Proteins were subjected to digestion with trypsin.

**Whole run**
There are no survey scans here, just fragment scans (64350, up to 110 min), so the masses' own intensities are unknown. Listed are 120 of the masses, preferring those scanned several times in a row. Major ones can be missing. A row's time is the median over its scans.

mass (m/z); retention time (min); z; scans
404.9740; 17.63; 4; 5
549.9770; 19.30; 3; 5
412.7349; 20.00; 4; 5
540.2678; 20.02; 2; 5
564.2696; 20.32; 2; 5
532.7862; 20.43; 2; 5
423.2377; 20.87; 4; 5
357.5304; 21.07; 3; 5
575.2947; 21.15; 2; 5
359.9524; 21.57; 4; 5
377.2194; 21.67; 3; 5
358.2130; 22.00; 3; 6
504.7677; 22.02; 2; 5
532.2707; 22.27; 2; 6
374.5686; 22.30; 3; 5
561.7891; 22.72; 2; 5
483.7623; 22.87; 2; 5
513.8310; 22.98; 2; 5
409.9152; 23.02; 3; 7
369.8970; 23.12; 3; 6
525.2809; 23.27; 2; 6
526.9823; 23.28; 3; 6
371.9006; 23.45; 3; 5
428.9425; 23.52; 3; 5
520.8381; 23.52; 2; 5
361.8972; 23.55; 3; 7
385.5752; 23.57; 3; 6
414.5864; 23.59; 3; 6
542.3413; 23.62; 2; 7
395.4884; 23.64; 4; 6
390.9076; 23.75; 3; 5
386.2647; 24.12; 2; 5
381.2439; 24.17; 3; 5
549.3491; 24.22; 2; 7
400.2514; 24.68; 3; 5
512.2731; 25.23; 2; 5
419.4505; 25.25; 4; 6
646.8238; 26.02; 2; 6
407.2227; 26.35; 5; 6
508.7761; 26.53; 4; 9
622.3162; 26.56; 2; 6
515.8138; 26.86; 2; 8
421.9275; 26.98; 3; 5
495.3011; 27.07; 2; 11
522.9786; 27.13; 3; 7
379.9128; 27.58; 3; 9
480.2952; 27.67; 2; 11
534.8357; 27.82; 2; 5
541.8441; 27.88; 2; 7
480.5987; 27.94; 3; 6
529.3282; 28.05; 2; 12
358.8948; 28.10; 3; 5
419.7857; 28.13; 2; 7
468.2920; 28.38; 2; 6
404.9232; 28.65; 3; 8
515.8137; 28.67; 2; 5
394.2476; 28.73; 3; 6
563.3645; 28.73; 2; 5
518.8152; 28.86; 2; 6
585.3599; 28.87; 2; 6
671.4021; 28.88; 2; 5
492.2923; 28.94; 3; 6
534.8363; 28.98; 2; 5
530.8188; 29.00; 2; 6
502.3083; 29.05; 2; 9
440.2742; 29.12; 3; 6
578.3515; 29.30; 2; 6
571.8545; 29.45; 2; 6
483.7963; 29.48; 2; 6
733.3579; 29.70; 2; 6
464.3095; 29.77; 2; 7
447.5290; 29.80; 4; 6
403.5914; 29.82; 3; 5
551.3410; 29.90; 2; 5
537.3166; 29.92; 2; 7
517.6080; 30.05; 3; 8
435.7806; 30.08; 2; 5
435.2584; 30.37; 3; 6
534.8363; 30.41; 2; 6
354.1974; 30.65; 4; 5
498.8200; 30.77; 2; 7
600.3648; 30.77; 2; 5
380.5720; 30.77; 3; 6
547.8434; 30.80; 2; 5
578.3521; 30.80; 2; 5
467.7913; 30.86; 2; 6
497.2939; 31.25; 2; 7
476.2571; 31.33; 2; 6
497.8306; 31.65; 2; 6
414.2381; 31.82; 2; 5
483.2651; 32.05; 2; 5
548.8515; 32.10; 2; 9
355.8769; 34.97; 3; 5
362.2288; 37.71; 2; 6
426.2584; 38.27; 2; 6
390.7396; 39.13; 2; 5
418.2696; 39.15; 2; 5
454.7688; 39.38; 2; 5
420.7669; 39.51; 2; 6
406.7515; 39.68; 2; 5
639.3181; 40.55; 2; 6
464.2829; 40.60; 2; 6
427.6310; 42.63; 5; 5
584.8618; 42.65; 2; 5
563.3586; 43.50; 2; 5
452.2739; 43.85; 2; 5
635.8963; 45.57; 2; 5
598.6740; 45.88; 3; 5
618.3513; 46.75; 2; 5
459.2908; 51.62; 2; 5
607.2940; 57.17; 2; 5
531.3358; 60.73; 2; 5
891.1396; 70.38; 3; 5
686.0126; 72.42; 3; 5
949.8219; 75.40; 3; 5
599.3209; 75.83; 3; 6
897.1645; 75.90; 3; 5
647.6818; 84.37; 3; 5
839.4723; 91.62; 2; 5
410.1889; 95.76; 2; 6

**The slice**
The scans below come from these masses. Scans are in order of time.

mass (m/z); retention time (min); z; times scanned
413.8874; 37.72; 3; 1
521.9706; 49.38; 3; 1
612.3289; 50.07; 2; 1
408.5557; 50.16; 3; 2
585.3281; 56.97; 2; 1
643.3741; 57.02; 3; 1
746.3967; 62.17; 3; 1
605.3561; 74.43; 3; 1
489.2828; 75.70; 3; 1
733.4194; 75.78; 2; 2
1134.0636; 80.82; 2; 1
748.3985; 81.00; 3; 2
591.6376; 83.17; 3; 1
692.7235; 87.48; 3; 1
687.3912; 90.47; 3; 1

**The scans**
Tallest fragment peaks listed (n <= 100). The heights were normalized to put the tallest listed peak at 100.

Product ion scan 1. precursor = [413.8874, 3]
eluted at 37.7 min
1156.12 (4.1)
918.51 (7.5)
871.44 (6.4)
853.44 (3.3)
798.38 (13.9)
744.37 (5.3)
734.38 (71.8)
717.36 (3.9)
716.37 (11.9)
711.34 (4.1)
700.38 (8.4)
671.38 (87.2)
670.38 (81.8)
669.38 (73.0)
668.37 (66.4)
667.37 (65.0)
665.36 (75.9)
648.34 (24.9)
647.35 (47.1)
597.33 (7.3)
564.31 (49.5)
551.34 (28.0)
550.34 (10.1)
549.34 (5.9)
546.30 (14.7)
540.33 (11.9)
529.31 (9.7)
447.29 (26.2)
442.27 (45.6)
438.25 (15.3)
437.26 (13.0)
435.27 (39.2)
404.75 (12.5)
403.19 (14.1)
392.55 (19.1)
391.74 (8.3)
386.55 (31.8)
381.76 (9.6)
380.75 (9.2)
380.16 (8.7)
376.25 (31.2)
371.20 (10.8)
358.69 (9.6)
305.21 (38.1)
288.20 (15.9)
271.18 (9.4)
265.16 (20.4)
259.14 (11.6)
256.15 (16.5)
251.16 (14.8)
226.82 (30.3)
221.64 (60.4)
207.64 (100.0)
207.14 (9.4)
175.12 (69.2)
Proposed sequence: (tmtpro)-HSM(ox)EFLR (near certain)
Fragment assignments: 175.12 (y1), 221.64 (b1 2+), 256.15 (b2-H2O 2+), 265.16 (b2 2+), 271.18 (y2-NH3), 288.20 (y2), 305.21 (tag ion), 392.55 (prec-CH4SO 3+), 403.19 (b4 2+), 435.27 (y3), 442.27 (b1), 529.31 (b2), 546.30 (y4-H2O), 564.31 (y4), 647.35 (y5-CH4SO), 648.34 (a3), 711.34 (y5), 734.38 (y6-CH4SO), 798.38 (y6)

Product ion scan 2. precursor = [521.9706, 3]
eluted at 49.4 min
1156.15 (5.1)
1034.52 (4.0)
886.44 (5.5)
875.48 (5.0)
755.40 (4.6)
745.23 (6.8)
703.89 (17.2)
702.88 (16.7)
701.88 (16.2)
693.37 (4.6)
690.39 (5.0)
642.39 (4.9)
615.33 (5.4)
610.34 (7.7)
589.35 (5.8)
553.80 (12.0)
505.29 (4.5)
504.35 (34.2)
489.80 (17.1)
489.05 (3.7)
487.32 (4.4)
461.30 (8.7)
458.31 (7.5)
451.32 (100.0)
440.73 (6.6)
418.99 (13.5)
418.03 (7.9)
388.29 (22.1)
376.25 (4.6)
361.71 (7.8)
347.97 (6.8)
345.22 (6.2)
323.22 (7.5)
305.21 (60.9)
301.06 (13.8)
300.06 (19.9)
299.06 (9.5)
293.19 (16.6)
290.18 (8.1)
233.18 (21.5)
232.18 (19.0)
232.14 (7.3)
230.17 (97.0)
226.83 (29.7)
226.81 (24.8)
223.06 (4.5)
Proposed sequence: (tmtpro)-RVEGQTMILGR (very likely)
Fragment assignments: 232.14 (y2), 305.21 (tag ion), 345.22 (y3), 458.31 (y4), 553.80 (b7 2+), 589.35 (y5), 610.34 (b8 2+), 690.39 (y6), 875.48 (y8)

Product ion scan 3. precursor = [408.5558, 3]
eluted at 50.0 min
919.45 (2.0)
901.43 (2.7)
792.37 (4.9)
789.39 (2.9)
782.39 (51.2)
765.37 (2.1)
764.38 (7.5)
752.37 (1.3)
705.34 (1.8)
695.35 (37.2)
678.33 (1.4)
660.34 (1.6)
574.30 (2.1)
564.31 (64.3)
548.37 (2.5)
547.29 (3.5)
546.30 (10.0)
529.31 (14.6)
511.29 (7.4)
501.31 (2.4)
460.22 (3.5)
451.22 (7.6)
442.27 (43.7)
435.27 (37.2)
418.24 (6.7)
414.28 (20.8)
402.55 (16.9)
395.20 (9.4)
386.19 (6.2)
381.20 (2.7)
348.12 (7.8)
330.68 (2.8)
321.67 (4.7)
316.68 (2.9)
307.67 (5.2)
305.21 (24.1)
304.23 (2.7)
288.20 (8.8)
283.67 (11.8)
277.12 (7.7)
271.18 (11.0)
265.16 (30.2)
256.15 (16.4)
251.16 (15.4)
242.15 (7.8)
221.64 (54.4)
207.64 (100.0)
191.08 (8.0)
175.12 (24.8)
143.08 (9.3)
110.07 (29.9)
Relative to scan 1, this peptide measures about 15.99 Da lighter. Shared peaks include that scan's b1, b1 2+, b2, b2 2+, y1, y2, y3 and y4. Shifted by that mass, divided by the ion's charge: scan 1's b4 2+ to 395.20, y5 to 695.35, y6 to 782.39.
Proposed sequence: (tmtpro)-HSMEFLR (near certain)
Fragment assignments: 110.07 (imm(H)), 175.12 (y1), 221.64 (b1 2+), 256.15 (b2-H2O 2+), 265.16 (b2 2+), 271.18 (y2-NH3), 277.12 (int(EF)), 288.20 (y2), 305.21 (tag ion), 321.67 (b3-H2O 2+), 330.68 (b3 2+), 348.12 (int(SME)), 386.19 (b4-H2O 2+), 395.20 (b4 2+), 402.55 (prec-H2O 3+), 414.28 (a1), 418.24 (y3-NH3), 435.27 (y3), 442.27 (b1), 501.31 (a2), 511.29 (b2-H2O), 529.31 (b2), 546.30 (y4-H2O), 547.29 (y4-NH3), 564.31 (y4), 660.34 (b3), 678.33 (y5-NH3), 695.35 (y5), 764.38 (y6-H2O), 782.39 (y6), 789.39 (b4)

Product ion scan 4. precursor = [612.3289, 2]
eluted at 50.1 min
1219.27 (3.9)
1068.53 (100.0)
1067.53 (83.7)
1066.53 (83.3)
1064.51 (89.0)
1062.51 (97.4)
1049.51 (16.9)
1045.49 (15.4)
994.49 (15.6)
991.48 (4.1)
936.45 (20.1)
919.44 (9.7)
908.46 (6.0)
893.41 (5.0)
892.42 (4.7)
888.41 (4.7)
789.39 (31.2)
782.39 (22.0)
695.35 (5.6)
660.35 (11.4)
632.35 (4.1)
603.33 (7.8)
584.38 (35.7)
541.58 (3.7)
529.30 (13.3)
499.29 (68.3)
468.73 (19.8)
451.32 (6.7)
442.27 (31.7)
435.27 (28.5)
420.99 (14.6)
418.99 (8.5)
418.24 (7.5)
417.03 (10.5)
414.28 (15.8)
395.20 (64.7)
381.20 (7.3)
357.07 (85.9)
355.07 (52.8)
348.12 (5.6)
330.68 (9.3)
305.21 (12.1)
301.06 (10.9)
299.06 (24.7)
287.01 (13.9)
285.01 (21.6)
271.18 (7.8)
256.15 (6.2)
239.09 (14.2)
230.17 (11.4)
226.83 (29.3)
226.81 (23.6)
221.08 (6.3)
The same neutral mass as scan 3, at another charge and at about the same time. Recurring here: that scan's b1, b2, b3, b4, b4 2+, y3, y5 and y6.
Proposed sequence: (tmtpro)-HSMEFLR (near certain)
Fragment assignments: 271.18 (y2-NH3), 305.21 (tag ion), 348.12 (int(SME)), 395.20 (b4 2+), 414.28 (a1), 418.24 (y3-NH3), 435.27 (y3), 442.27 (b1), 468.73 (b5 2+), 529.30 (b2), 603.33 (prec-H2O 2+), 632.35 (a3), 660.35 (b3), 695.35 (y5), 782.39 (y6), 789.39 (b4), 908.46 (a5), 936.45 (b5)

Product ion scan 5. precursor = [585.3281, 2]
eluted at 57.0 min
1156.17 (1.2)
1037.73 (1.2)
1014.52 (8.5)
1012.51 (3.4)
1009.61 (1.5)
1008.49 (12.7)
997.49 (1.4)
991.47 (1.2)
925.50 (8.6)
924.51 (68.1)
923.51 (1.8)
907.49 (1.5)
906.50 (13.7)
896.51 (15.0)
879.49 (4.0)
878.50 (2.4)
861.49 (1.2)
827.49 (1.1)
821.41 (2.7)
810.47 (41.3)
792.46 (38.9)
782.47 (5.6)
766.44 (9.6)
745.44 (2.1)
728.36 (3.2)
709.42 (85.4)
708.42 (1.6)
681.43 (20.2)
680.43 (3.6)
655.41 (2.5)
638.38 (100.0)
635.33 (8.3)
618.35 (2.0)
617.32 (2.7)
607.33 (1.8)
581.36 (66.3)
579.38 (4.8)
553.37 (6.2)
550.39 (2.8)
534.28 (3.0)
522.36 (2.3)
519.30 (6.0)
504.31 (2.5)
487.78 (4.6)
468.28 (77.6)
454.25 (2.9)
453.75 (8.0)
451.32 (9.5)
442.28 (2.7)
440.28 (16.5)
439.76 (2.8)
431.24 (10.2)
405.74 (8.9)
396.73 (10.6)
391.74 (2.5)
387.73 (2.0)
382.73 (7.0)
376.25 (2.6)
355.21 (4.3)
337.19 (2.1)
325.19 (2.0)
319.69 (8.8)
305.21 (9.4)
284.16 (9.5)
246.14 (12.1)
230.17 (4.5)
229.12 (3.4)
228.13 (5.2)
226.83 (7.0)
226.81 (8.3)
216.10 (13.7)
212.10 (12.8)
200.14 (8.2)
Proposed sequence: (tmtpro)-YIGATNIN (near certain)
Fragment assignments: 216.10 (int(TN)), 228.13 (y2-H2O), 229.12 (y2-NH3), 246.14 (y2), 305.21 (tag ion), 440.28 (a1), 468.28 (b1), 553.37 (a2), 581.36 (b2), 638.38 (b3), 681.43 (a4), 709.42 (b4), 782.47 (a5), 792.46 (b5-H2O), 810.47 (b5), 896.51 (a6), 906.50 (b6-H2O), 907.49 (b6-NH3), 924.51 (b6)

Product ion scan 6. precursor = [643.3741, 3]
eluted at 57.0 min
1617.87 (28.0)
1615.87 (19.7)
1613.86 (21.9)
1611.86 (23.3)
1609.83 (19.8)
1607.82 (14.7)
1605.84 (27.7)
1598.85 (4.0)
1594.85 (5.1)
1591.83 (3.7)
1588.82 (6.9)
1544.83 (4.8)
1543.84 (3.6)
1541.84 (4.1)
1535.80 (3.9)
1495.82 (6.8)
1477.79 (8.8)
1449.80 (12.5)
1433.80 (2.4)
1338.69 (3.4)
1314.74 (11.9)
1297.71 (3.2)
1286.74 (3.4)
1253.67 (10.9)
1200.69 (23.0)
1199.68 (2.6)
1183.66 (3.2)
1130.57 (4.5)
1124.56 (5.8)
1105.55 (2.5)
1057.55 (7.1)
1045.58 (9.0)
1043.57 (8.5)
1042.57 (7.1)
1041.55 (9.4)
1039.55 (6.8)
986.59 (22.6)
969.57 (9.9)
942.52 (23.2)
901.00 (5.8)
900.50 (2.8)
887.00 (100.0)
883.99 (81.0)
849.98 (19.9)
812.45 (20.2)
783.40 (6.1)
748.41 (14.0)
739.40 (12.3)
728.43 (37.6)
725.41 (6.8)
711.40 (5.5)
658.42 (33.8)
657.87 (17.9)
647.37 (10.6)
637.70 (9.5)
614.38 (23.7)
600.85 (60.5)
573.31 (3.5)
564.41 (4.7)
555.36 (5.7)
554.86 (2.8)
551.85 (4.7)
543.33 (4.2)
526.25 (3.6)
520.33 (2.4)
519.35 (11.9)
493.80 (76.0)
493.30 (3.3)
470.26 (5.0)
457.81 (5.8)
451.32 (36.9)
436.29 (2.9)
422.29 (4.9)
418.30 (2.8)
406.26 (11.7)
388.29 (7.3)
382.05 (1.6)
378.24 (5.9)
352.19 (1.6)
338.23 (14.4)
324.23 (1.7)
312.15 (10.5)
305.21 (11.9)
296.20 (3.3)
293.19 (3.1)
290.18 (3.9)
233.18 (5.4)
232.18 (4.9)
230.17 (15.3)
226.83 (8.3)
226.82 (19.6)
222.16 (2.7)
Proposed sequence: (tmtpro)-TIRPVDVDNYK(tmtpro) (near certain)
Fragment assignments: 305.21 (tag ion), 312.15 (int(PVD)), 338.23 (b3 2+), 378.24 (b4-NH3 2+), 406.26 (b1), 436.29 (b5 2+), 451.32 (y1), 493.80 (b6 2+), 519.35 (b2), 526.25 (int(PVDVD)), 543.33 (b7 2+), 600.85 (b8 2+), 614.38 (y2), 637.70 (prec-NH3 3+), 657.87 (b9 2+), 658.42 (b3-NH3), 711.40 (y3-NH3), 728.43 (y3), 739.40 (b10 2+), 942.52 (y5), 969.57 (b6-NH3), 986.59 (b6), 1057.55 (y6), 1183.66 (b8-NH3), 1200.69 (b8), 1253.67 (y8), 1286.74 (a9), 1297.71 (b9-NH3), 1314.74 (b9), 1449.80 (a10), 1477.79 (b10)

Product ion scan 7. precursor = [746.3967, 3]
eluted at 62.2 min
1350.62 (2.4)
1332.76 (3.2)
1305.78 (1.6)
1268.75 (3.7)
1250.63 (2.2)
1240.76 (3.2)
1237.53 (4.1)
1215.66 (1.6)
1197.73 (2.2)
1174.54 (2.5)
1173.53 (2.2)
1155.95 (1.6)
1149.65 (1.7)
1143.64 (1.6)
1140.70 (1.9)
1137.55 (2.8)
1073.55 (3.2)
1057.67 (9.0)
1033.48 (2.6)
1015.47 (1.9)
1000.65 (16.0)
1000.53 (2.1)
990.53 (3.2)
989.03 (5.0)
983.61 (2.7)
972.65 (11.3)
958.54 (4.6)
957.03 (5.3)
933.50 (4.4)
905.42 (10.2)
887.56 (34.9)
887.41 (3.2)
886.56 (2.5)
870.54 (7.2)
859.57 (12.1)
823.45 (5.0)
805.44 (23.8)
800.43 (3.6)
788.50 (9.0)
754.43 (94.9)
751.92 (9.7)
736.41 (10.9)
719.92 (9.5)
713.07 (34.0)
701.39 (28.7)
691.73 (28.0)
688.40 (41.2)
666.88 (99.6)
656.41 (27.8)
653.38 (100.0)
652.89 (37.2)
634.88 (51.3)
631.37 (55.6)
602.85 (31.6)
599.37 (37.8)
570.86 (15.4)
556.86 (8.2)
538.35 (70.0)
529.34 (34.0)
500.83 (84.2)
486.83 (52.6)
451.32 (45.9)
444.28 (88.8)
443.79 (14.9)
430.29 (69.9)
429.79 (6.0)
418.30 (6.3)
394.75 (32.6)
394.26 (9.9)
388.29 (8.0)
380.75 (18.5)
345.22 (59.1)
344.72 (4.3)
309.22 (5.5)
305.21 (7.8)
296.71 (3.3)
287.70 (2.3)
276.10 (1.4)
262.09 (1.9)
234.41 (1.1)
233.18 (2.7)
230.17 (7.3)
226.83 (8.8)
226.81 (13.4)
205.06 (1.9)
Proposed sequence: (tmtpro)-LRDVVIGM(ox)GAC(triox)TDSK(tmtpro) (very likely)
Fragment assignments: 205.06 (int(GM(ox))), 262.09 (int(GM(ox)G)), 276.10 (int(M(ox)GA)), 287.70 (b2 2+), 305.21 (tag ion), 345.22 (b3 2+), 394.75 (b4 2+), 418.30 (b1), 444.28 (b5 2+), 451.32 (y1), 500.83 (b6 2+), 529.34 (b7 2+), 538.35 (y2), 602.85 (b8 2+), 631.37 (b9 2+), 653.38 (y3), 666.88 (b10 2+), 736.41 (y4-H2O), 754.43 (y4), 788.50 (b4), 859.57 (a5), 870.54 (b5-NH3), 887.41 (y5-H2O), 887.56 (b5), 905.42 (y5), 972.65 (a6), 983.61 (b6-NH3), 1000.65 (b6), 1015.47 (y7-H2O), 1033.48 (y7), 1057.67 (b7), 1140.70 (b8-CH4SO), 1173.53 (y9-CH4SO), 1174.54 (y9-CH4SO iso1), 1197.73 (b9-CH4SO), 1237.53 (y9), 1332.76 (b10), 1350.62 (y10)

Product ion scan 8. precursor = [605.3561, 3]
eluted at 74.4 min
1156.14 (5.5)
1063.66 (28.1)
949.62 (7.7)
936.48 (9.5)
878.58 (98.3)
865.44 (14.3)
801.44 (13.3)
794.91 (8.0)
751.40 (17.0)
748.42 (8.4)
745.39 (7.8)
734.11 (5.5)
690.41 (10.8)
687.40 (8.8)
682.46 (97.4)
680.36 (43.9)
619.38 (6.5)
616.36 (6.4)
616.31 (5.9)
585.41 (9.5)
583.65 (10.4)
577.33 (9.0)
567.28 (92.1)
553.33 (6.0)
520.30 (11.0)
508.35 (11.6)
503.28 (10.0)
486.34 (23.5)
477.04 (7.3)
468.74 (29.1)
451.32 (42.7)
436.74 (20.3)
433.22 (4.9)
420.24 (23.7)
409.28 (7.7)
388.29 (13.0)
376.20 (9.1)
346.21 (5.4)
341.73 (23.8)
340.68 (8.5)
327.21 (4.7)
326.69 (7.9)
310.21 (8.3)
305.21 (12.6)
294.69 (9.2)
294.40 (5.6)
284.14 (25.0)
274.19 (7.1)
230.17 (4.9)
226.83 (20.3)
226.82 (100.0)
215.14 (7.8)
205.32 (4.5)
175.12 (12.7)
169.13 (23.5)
Proposed sequence: (tmtpro)-DM(ox)IANAPVPVIVVR (near certain)
Fragment assignments: 175.12 (y1), 274.19 (y2), 305.21 (tag ion), 310.21 (int(PVI)), 341.73 (y6 2+), 409.28 (int(VPVI)), 420.24 (b1), 486.34 (y4), 503.28 (b2-CH4SO), 508.35 (int(PVIVV)), 567.28 (b2), 585.41 (y5), 616.36 (b3-CH4SO), 680.36 (b3), 682.46 (y6), 687.40 (b4-CH4SO), 751.40 (b4), 801.44 (b5-CH4SO), 865.44 (b5), 878.58 (y8), 936.48 (b6), 949.62 (y9), 1063.66 (y10)

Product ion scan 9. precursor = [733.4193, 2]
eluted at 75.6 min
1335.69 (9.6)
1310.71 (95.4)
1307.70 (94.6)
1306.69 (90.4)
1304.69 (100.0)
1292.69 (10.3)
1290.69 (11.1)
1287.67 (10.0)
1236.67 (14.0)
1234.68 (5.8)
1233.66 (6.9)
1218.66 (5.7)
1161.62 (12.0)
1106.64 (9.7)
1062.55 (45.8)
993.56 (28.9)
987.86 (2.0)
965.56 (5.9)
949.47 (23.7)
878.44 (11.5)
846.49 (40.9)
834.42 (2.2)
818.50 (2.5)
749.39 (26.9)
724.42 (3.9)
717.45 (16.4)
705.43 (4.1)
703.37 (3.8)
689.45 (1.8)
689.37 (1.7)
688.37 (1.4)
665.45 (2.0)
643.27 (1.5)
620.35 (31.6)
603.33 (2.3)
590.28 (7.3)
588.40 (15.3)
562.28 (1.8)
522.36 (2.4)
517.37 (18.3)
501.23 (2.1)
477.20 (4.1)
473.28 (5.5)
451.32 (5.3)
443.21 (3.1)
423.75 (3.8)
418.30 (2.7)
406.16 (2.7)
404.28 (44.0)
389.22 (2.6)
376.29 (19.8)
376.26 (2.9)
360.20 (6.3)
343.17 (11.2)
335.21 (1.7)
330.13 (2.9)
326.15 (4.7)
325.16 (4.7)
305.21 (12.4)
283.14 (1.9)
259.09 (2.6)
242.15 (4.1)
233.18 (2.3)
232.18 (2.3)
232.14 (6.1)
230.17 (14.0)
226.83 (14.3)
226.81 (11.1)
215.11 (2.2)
Proposed sequence: (tmtpro)-VLAEEFIQGR (near certain)
Fragment assignments: 215.11 (y2-NH3), 232.14 (y2), 305.21 (tag ion), 330.13 (int(AEE)), 343.17 (y3-NH3), 360.20 (y3), 376.29 (a1), 389.22 (int(FIQ)), 404.28 (b1), 406.16 (int(EEF)), 443.21 (int(LAEE)), 473.28 (y4), 477.20 (int(AEEF)), 517.37 (b2), 588.40 (b3), 603.33 (y5-NH3), 620.35 (y5), 717.45 (b4), 724.42 (prec-H2O 2+), 749.39 (y6), 846.49 (b5), 878.44 (y7), 949.47 (y8), 965.56 (a6), 993.56 (b6), 1062.55 (y9), 1106.64 (b7)

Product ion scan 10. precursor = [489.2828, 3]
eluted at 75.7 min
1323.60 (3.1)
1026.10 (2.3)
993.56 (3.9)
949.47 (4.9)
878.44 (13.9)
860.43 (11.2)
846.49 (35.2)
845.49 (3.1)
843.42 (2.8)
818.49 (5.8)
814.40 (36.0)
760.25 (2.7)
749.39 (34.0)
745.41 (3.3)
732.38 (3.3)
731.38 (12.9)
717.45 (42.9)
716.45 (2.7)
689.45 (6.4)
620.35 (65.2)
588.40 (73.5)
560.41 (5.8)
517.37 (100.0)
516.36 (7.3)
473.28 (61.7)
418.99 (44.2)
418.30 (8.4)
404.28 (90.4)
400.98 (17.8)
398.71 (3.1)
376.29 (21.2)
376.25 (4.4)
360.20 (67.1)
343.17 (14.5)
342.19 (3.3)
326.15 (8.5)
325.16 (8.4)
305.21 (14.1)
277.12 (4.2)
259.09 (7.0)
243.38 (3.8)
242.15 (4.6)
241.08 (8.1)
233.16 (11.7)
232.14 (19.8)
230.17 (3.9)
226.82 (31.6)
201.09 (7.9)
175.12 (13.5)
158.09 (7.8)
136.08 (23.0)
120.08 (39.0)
Same neutral mass as scan 9, in a different charge state and at about the same time. Shared peaks include scan 9's b6, y2, y3, y4, y5, y6, y7 and y8.
Proposed sequence: (tmtpro)-VLAEEFIQGR (near certain)
Fragment assignments: 120.08 (imm(F)), 158.09 (y1-NH3), 175.12 (y1), 201.09 (int(AE)), 232.14 (y2), 241.08 (int(EE-H2O)), 242.15 (int(IQ)), 259.09 (int(EE)), 277.12 (int(EF)), 305.21 (tag ion), 342.19 (y3-H2O), 343.17 (y3-NH3), 360.20 (y3), 376.29 (a1), 404.28 (b1), 473.28 (y4), 517.37 (b2), 560.41 (a3), 588.40 (b3), 620.35 (y5), 689.45 (a4), 717.45 (b4), 731.38 (y6-H2O), 749.39 (y6), 818.49 (a5), 846.49 (b5), 860.43 (y7-H2O), 878.44 (y7), 949.47 (y8), 993.56 (b6)

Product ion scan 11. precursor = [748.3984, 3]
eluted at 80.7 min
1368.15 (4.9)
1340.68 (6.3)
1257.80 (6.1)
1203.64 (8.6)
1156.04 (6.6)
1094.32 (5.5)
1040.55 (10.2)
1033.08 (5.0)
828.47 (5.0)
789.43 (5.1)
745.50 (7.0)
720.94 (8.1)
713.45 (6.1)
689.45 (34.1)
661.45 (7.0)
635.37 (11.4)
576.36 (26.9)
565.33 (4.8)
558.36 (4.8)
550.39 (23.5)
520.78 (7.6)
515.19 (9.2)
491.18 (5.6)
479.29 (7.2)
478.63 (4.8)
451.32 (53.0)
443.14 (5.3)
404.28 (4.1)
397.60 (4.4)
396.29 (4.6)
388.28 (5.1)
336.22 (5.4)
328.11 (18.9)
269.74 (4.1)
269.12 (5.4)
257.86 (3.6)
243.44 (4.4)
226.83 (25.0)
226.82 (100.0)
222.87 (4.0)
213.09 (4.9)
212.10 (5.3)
Proposed sequence: (tmtpro)-GLTLPNGMDPDDYVK(tmtpro) (very likely)
Fragment assignments: 269.12 (int(PNG)), 328.11 (int(DPD)), 443.14 (int(DPDD)), 451.32 (y1), 491.18 (int(PDDY)), 515.19 (int(PNGMD)), 520.78 (y6 2+), 550.39 (y2), 558.36 (b3-H2O), 576.36 (b3), 661.45 (a4), 689.45 (b4), 713.45 (y3), 828.47 (y4), 1040.55 (y6), 1203.64 (b9)

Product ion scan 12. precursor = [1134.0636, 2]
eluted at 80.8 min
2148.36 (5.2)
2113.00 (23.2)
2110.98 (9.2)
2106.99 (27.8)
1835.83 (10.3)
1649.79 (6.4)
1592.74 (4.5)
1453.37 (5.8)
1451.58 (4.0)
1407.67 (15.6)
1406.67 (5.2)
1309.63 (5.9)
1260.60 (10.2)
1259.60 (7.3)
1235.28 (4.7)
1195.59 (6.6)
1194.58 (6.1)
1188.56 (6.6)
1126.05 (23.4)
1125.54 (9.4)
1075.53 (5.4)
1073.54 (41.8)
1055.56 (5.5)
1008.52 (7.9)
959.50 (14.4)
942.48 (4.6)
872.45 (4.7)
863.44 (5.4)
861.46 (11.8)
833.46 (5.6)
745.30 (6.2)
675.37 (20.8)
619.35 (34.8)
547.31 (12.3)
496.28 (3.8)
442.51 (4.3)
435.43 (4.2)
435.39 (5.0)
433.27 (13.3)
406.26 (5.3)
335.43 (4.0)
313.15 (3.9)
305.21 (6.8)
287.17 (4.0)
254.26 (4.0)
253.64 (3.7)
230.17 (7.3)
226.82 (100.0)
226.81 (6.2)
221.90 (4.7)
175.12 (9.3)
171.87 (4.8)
Proposed sequence: (tmtpro)-QNQWFADNPGMSELGLR (near certain)
Fragment assignments: 175.12 (y1), 305.21 (tag ion), 433.27 (b1), 547.31 (b2), 675.37 (b3), 833.46 (a4), 861.46 (b4), 942.48 (y9-NH3), 959.50 (y9), 1008.52 (b5), 1073.54 (y10), 1125.54 (prec-NH3 2+), 1126.05 (prec-NH3 2+ iso1), 1188.56 (y11), 1194.58 (b7), 1195.59 (b7 iso1), 1259.60 (y12), 1406.67 (y13), 1592.74 (y14)

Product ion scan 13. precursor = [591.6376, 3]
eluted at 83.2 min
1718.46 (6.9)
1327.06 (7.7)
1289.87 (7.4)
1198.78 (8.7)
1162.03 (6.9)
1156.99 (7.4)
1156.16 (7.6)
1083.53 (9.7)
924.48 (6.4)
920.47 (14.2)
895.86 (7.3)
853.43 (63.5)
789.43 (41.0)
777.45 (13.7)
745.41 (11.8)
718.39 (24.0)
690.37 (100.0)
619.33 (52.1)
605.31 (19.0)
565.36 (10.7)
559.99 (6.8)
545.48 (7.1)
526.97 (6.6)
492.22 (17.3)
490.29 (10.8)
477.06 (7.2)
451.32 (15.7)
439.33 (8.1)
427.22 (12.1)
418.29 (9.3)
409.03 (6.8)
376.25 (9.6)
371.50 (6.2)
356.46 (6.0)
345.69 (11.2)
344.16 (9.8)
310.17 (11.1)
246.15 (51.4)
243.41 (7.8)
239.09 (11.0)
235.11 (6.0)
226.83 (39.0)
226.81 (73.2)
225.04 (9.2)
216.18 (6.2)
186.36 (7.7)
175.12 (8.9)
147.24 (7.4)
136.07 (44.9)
Proposed sequence: (tmtpro)-ANEAYMALIMDAR (toss-up); else (tmtpro)-ANEAYMALLMDAR (toss-up)
Fragment assignments, assuming the first: 136.07 (imm(Y)), 175.12 (y1), 235.11 (int(AY)), 246.15 (y2), 344.16 (y3-NH3), 376.25 (b1), 490.29 (b2), 492.22 (y4), 605.31 (y5), 619.33 (b3), 690.37 (b4), 718.39 (y6), 789.43 (y7), 853.43 (b5), 920.47 (y8), 1083.53 (y9)

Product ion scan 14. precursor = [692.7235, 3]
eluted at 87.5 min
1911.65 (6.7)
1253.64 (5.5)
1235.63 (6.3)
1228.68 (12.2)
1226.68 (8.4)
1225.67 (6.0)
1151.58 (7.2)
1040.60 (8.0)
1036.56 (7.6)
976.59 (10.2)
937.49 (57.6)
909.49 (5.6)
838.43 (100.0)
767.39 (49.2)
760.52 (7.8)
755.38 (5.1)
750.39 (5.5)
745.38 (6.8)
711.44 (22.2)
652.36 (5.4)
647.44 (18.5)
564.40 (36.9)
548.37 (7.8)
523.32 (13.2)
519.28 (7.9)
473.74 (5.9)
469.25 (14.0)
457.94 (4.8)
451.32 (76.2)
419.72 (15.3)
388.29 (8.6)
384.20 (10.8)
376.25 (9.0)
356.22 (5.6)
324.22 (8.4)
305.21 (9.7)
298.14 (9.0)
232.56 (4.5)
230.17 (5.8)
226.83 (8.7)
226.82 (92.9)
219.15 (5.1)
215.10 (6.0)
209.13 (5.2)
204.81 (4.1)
Proposed sequence: (tmtpro)-AFEDAVVDTLM(ox)IK(tmtpro) (near certain)
Fragment assignments: 215.10 (int(VD)), 305.21 (tag ion), 324.22 (y3-CH4SO 2+), 356.22 (y3 2+), 376.25 (b1), 451.32 (y1), 523.32 (b2), 564.40 (y2), 647.44 (y3-CH4SO), 652.36 (b3), 711.44 (y3), 760.52 (y4-CH4SO), 767.39 (b4), 838.43 (b5), 909.49 (a6), 937.49 (b6), 976.59 (y6-CH4SO), 1036.56 (b7), 1040.60 (y6), 1151.58 (b8)

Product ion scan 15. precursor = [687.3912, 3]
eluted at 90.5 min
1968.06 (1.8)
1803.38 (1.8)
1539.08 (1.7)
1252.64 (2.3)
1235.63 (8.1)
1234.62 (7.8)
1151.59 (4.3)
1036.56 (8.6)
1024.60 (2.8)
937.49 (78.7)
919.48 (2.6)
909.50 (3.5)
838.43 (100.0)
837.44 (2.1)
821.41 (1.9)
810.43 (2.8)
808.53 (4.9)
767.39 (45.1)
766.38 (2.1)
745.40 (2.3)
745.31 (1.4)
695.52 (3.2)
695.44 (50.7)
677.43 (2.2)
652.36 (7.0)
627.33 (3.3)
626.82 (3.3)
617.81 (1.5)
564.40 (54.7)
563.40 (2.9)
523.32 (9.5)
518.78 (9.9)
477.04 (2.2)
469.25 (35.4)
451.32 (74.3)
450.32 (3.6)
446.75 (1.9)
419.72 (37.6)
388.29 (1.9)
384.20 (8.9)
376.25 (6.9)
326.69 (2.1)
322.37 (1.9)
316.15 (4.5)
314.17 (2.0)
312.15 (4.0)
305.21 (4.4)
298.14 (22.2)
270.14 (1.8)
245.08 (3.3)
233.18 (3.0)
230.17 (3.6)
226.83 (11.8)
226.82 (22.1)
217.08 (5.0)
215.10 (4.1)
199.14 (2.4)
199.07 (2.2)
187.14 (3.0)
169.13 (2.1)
Against scan 14, the neutral mass is about 16.00 Da lighter. Shared peaks include scan 14's b3, b4, b5, b6, b7, b8, y1 and y2. Moved by the same mass: that scan's y3 to 695.44, y6 to 1024.60.
Proposed sequence: (tmtpro)-AFEDAVVDTLMIK(tmtpro) (near certain)
Fragment assignments: 199.07 (int(DT-H2O)), 199.14 (int(VV)), 215.10 (int(VD)), 217.08 (int(DT)), 245.08 (int(ED)), 298.14 (int(VDT-H2O)), 305.21 (tag ion), 314.17 (int(VVD)), 316.15 (int(VDT)), 376.25 (b1), 451.32 (y1), 523.32 (b2), 564.40 (y2), 652.36 (b3), 677.43 (y3-H2O), 695.44 (y3), 767.39 (b4), 808.53 (y4), 810.43 (a5), 838.43 (b5), 909.50 (a6), 919.48 (b6-H2O), 937.49 (b6), 1024.60 (y6), 1036.56 (b7), 1151.59 (b8), 1234.62 (b9-H2O), 1235.63 (b9-H2O iso1), 1252.64 (b9)

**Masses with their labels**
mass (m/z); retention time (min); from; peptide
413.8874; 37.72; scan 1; (tmtpro)-HSM(ox)EFLR
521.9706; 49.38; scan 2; (tmtpro)-RVEGQTMILGR
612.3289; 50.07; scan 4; (tmtpro)-HSMEFLR
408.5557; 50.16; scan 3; (tmtpro)-HSMEFLR
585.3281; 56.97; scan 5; (tmtpro)-YIGATNIN
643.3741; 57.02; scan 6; (tmtpro)-TIRPVDVDNYK(tmtpro)
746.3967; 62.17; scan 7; (tmtpro)-LRDVVIGM(ox)GAC(triox)TDSK(tmtpro)
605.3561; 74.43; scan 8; (tmtpro)-DM(ox)IANAPVPVIVVR
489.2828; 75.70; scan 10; (tmtpro)-VLAEEFIQGR
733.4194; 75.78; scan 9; (tmtpro)-VLAEEFIQGR
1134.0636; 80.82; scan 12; (tmtpro)-QNQWFADNPGMSELGLR
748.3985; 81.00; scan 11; (tmtpro)-GLTLPNGMDPDDYVK(tmtpro)
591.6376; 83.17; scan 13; (tmtpro)-ANEAYMALIMDAR (I or L uncertain)
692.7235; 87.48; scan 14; (tmtpro)-AFEDAVVDTLM(ox)IK(tmtpro)
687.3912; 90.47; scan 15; (tmtpro)-AFEDAVVDTLMIK(tmtpro)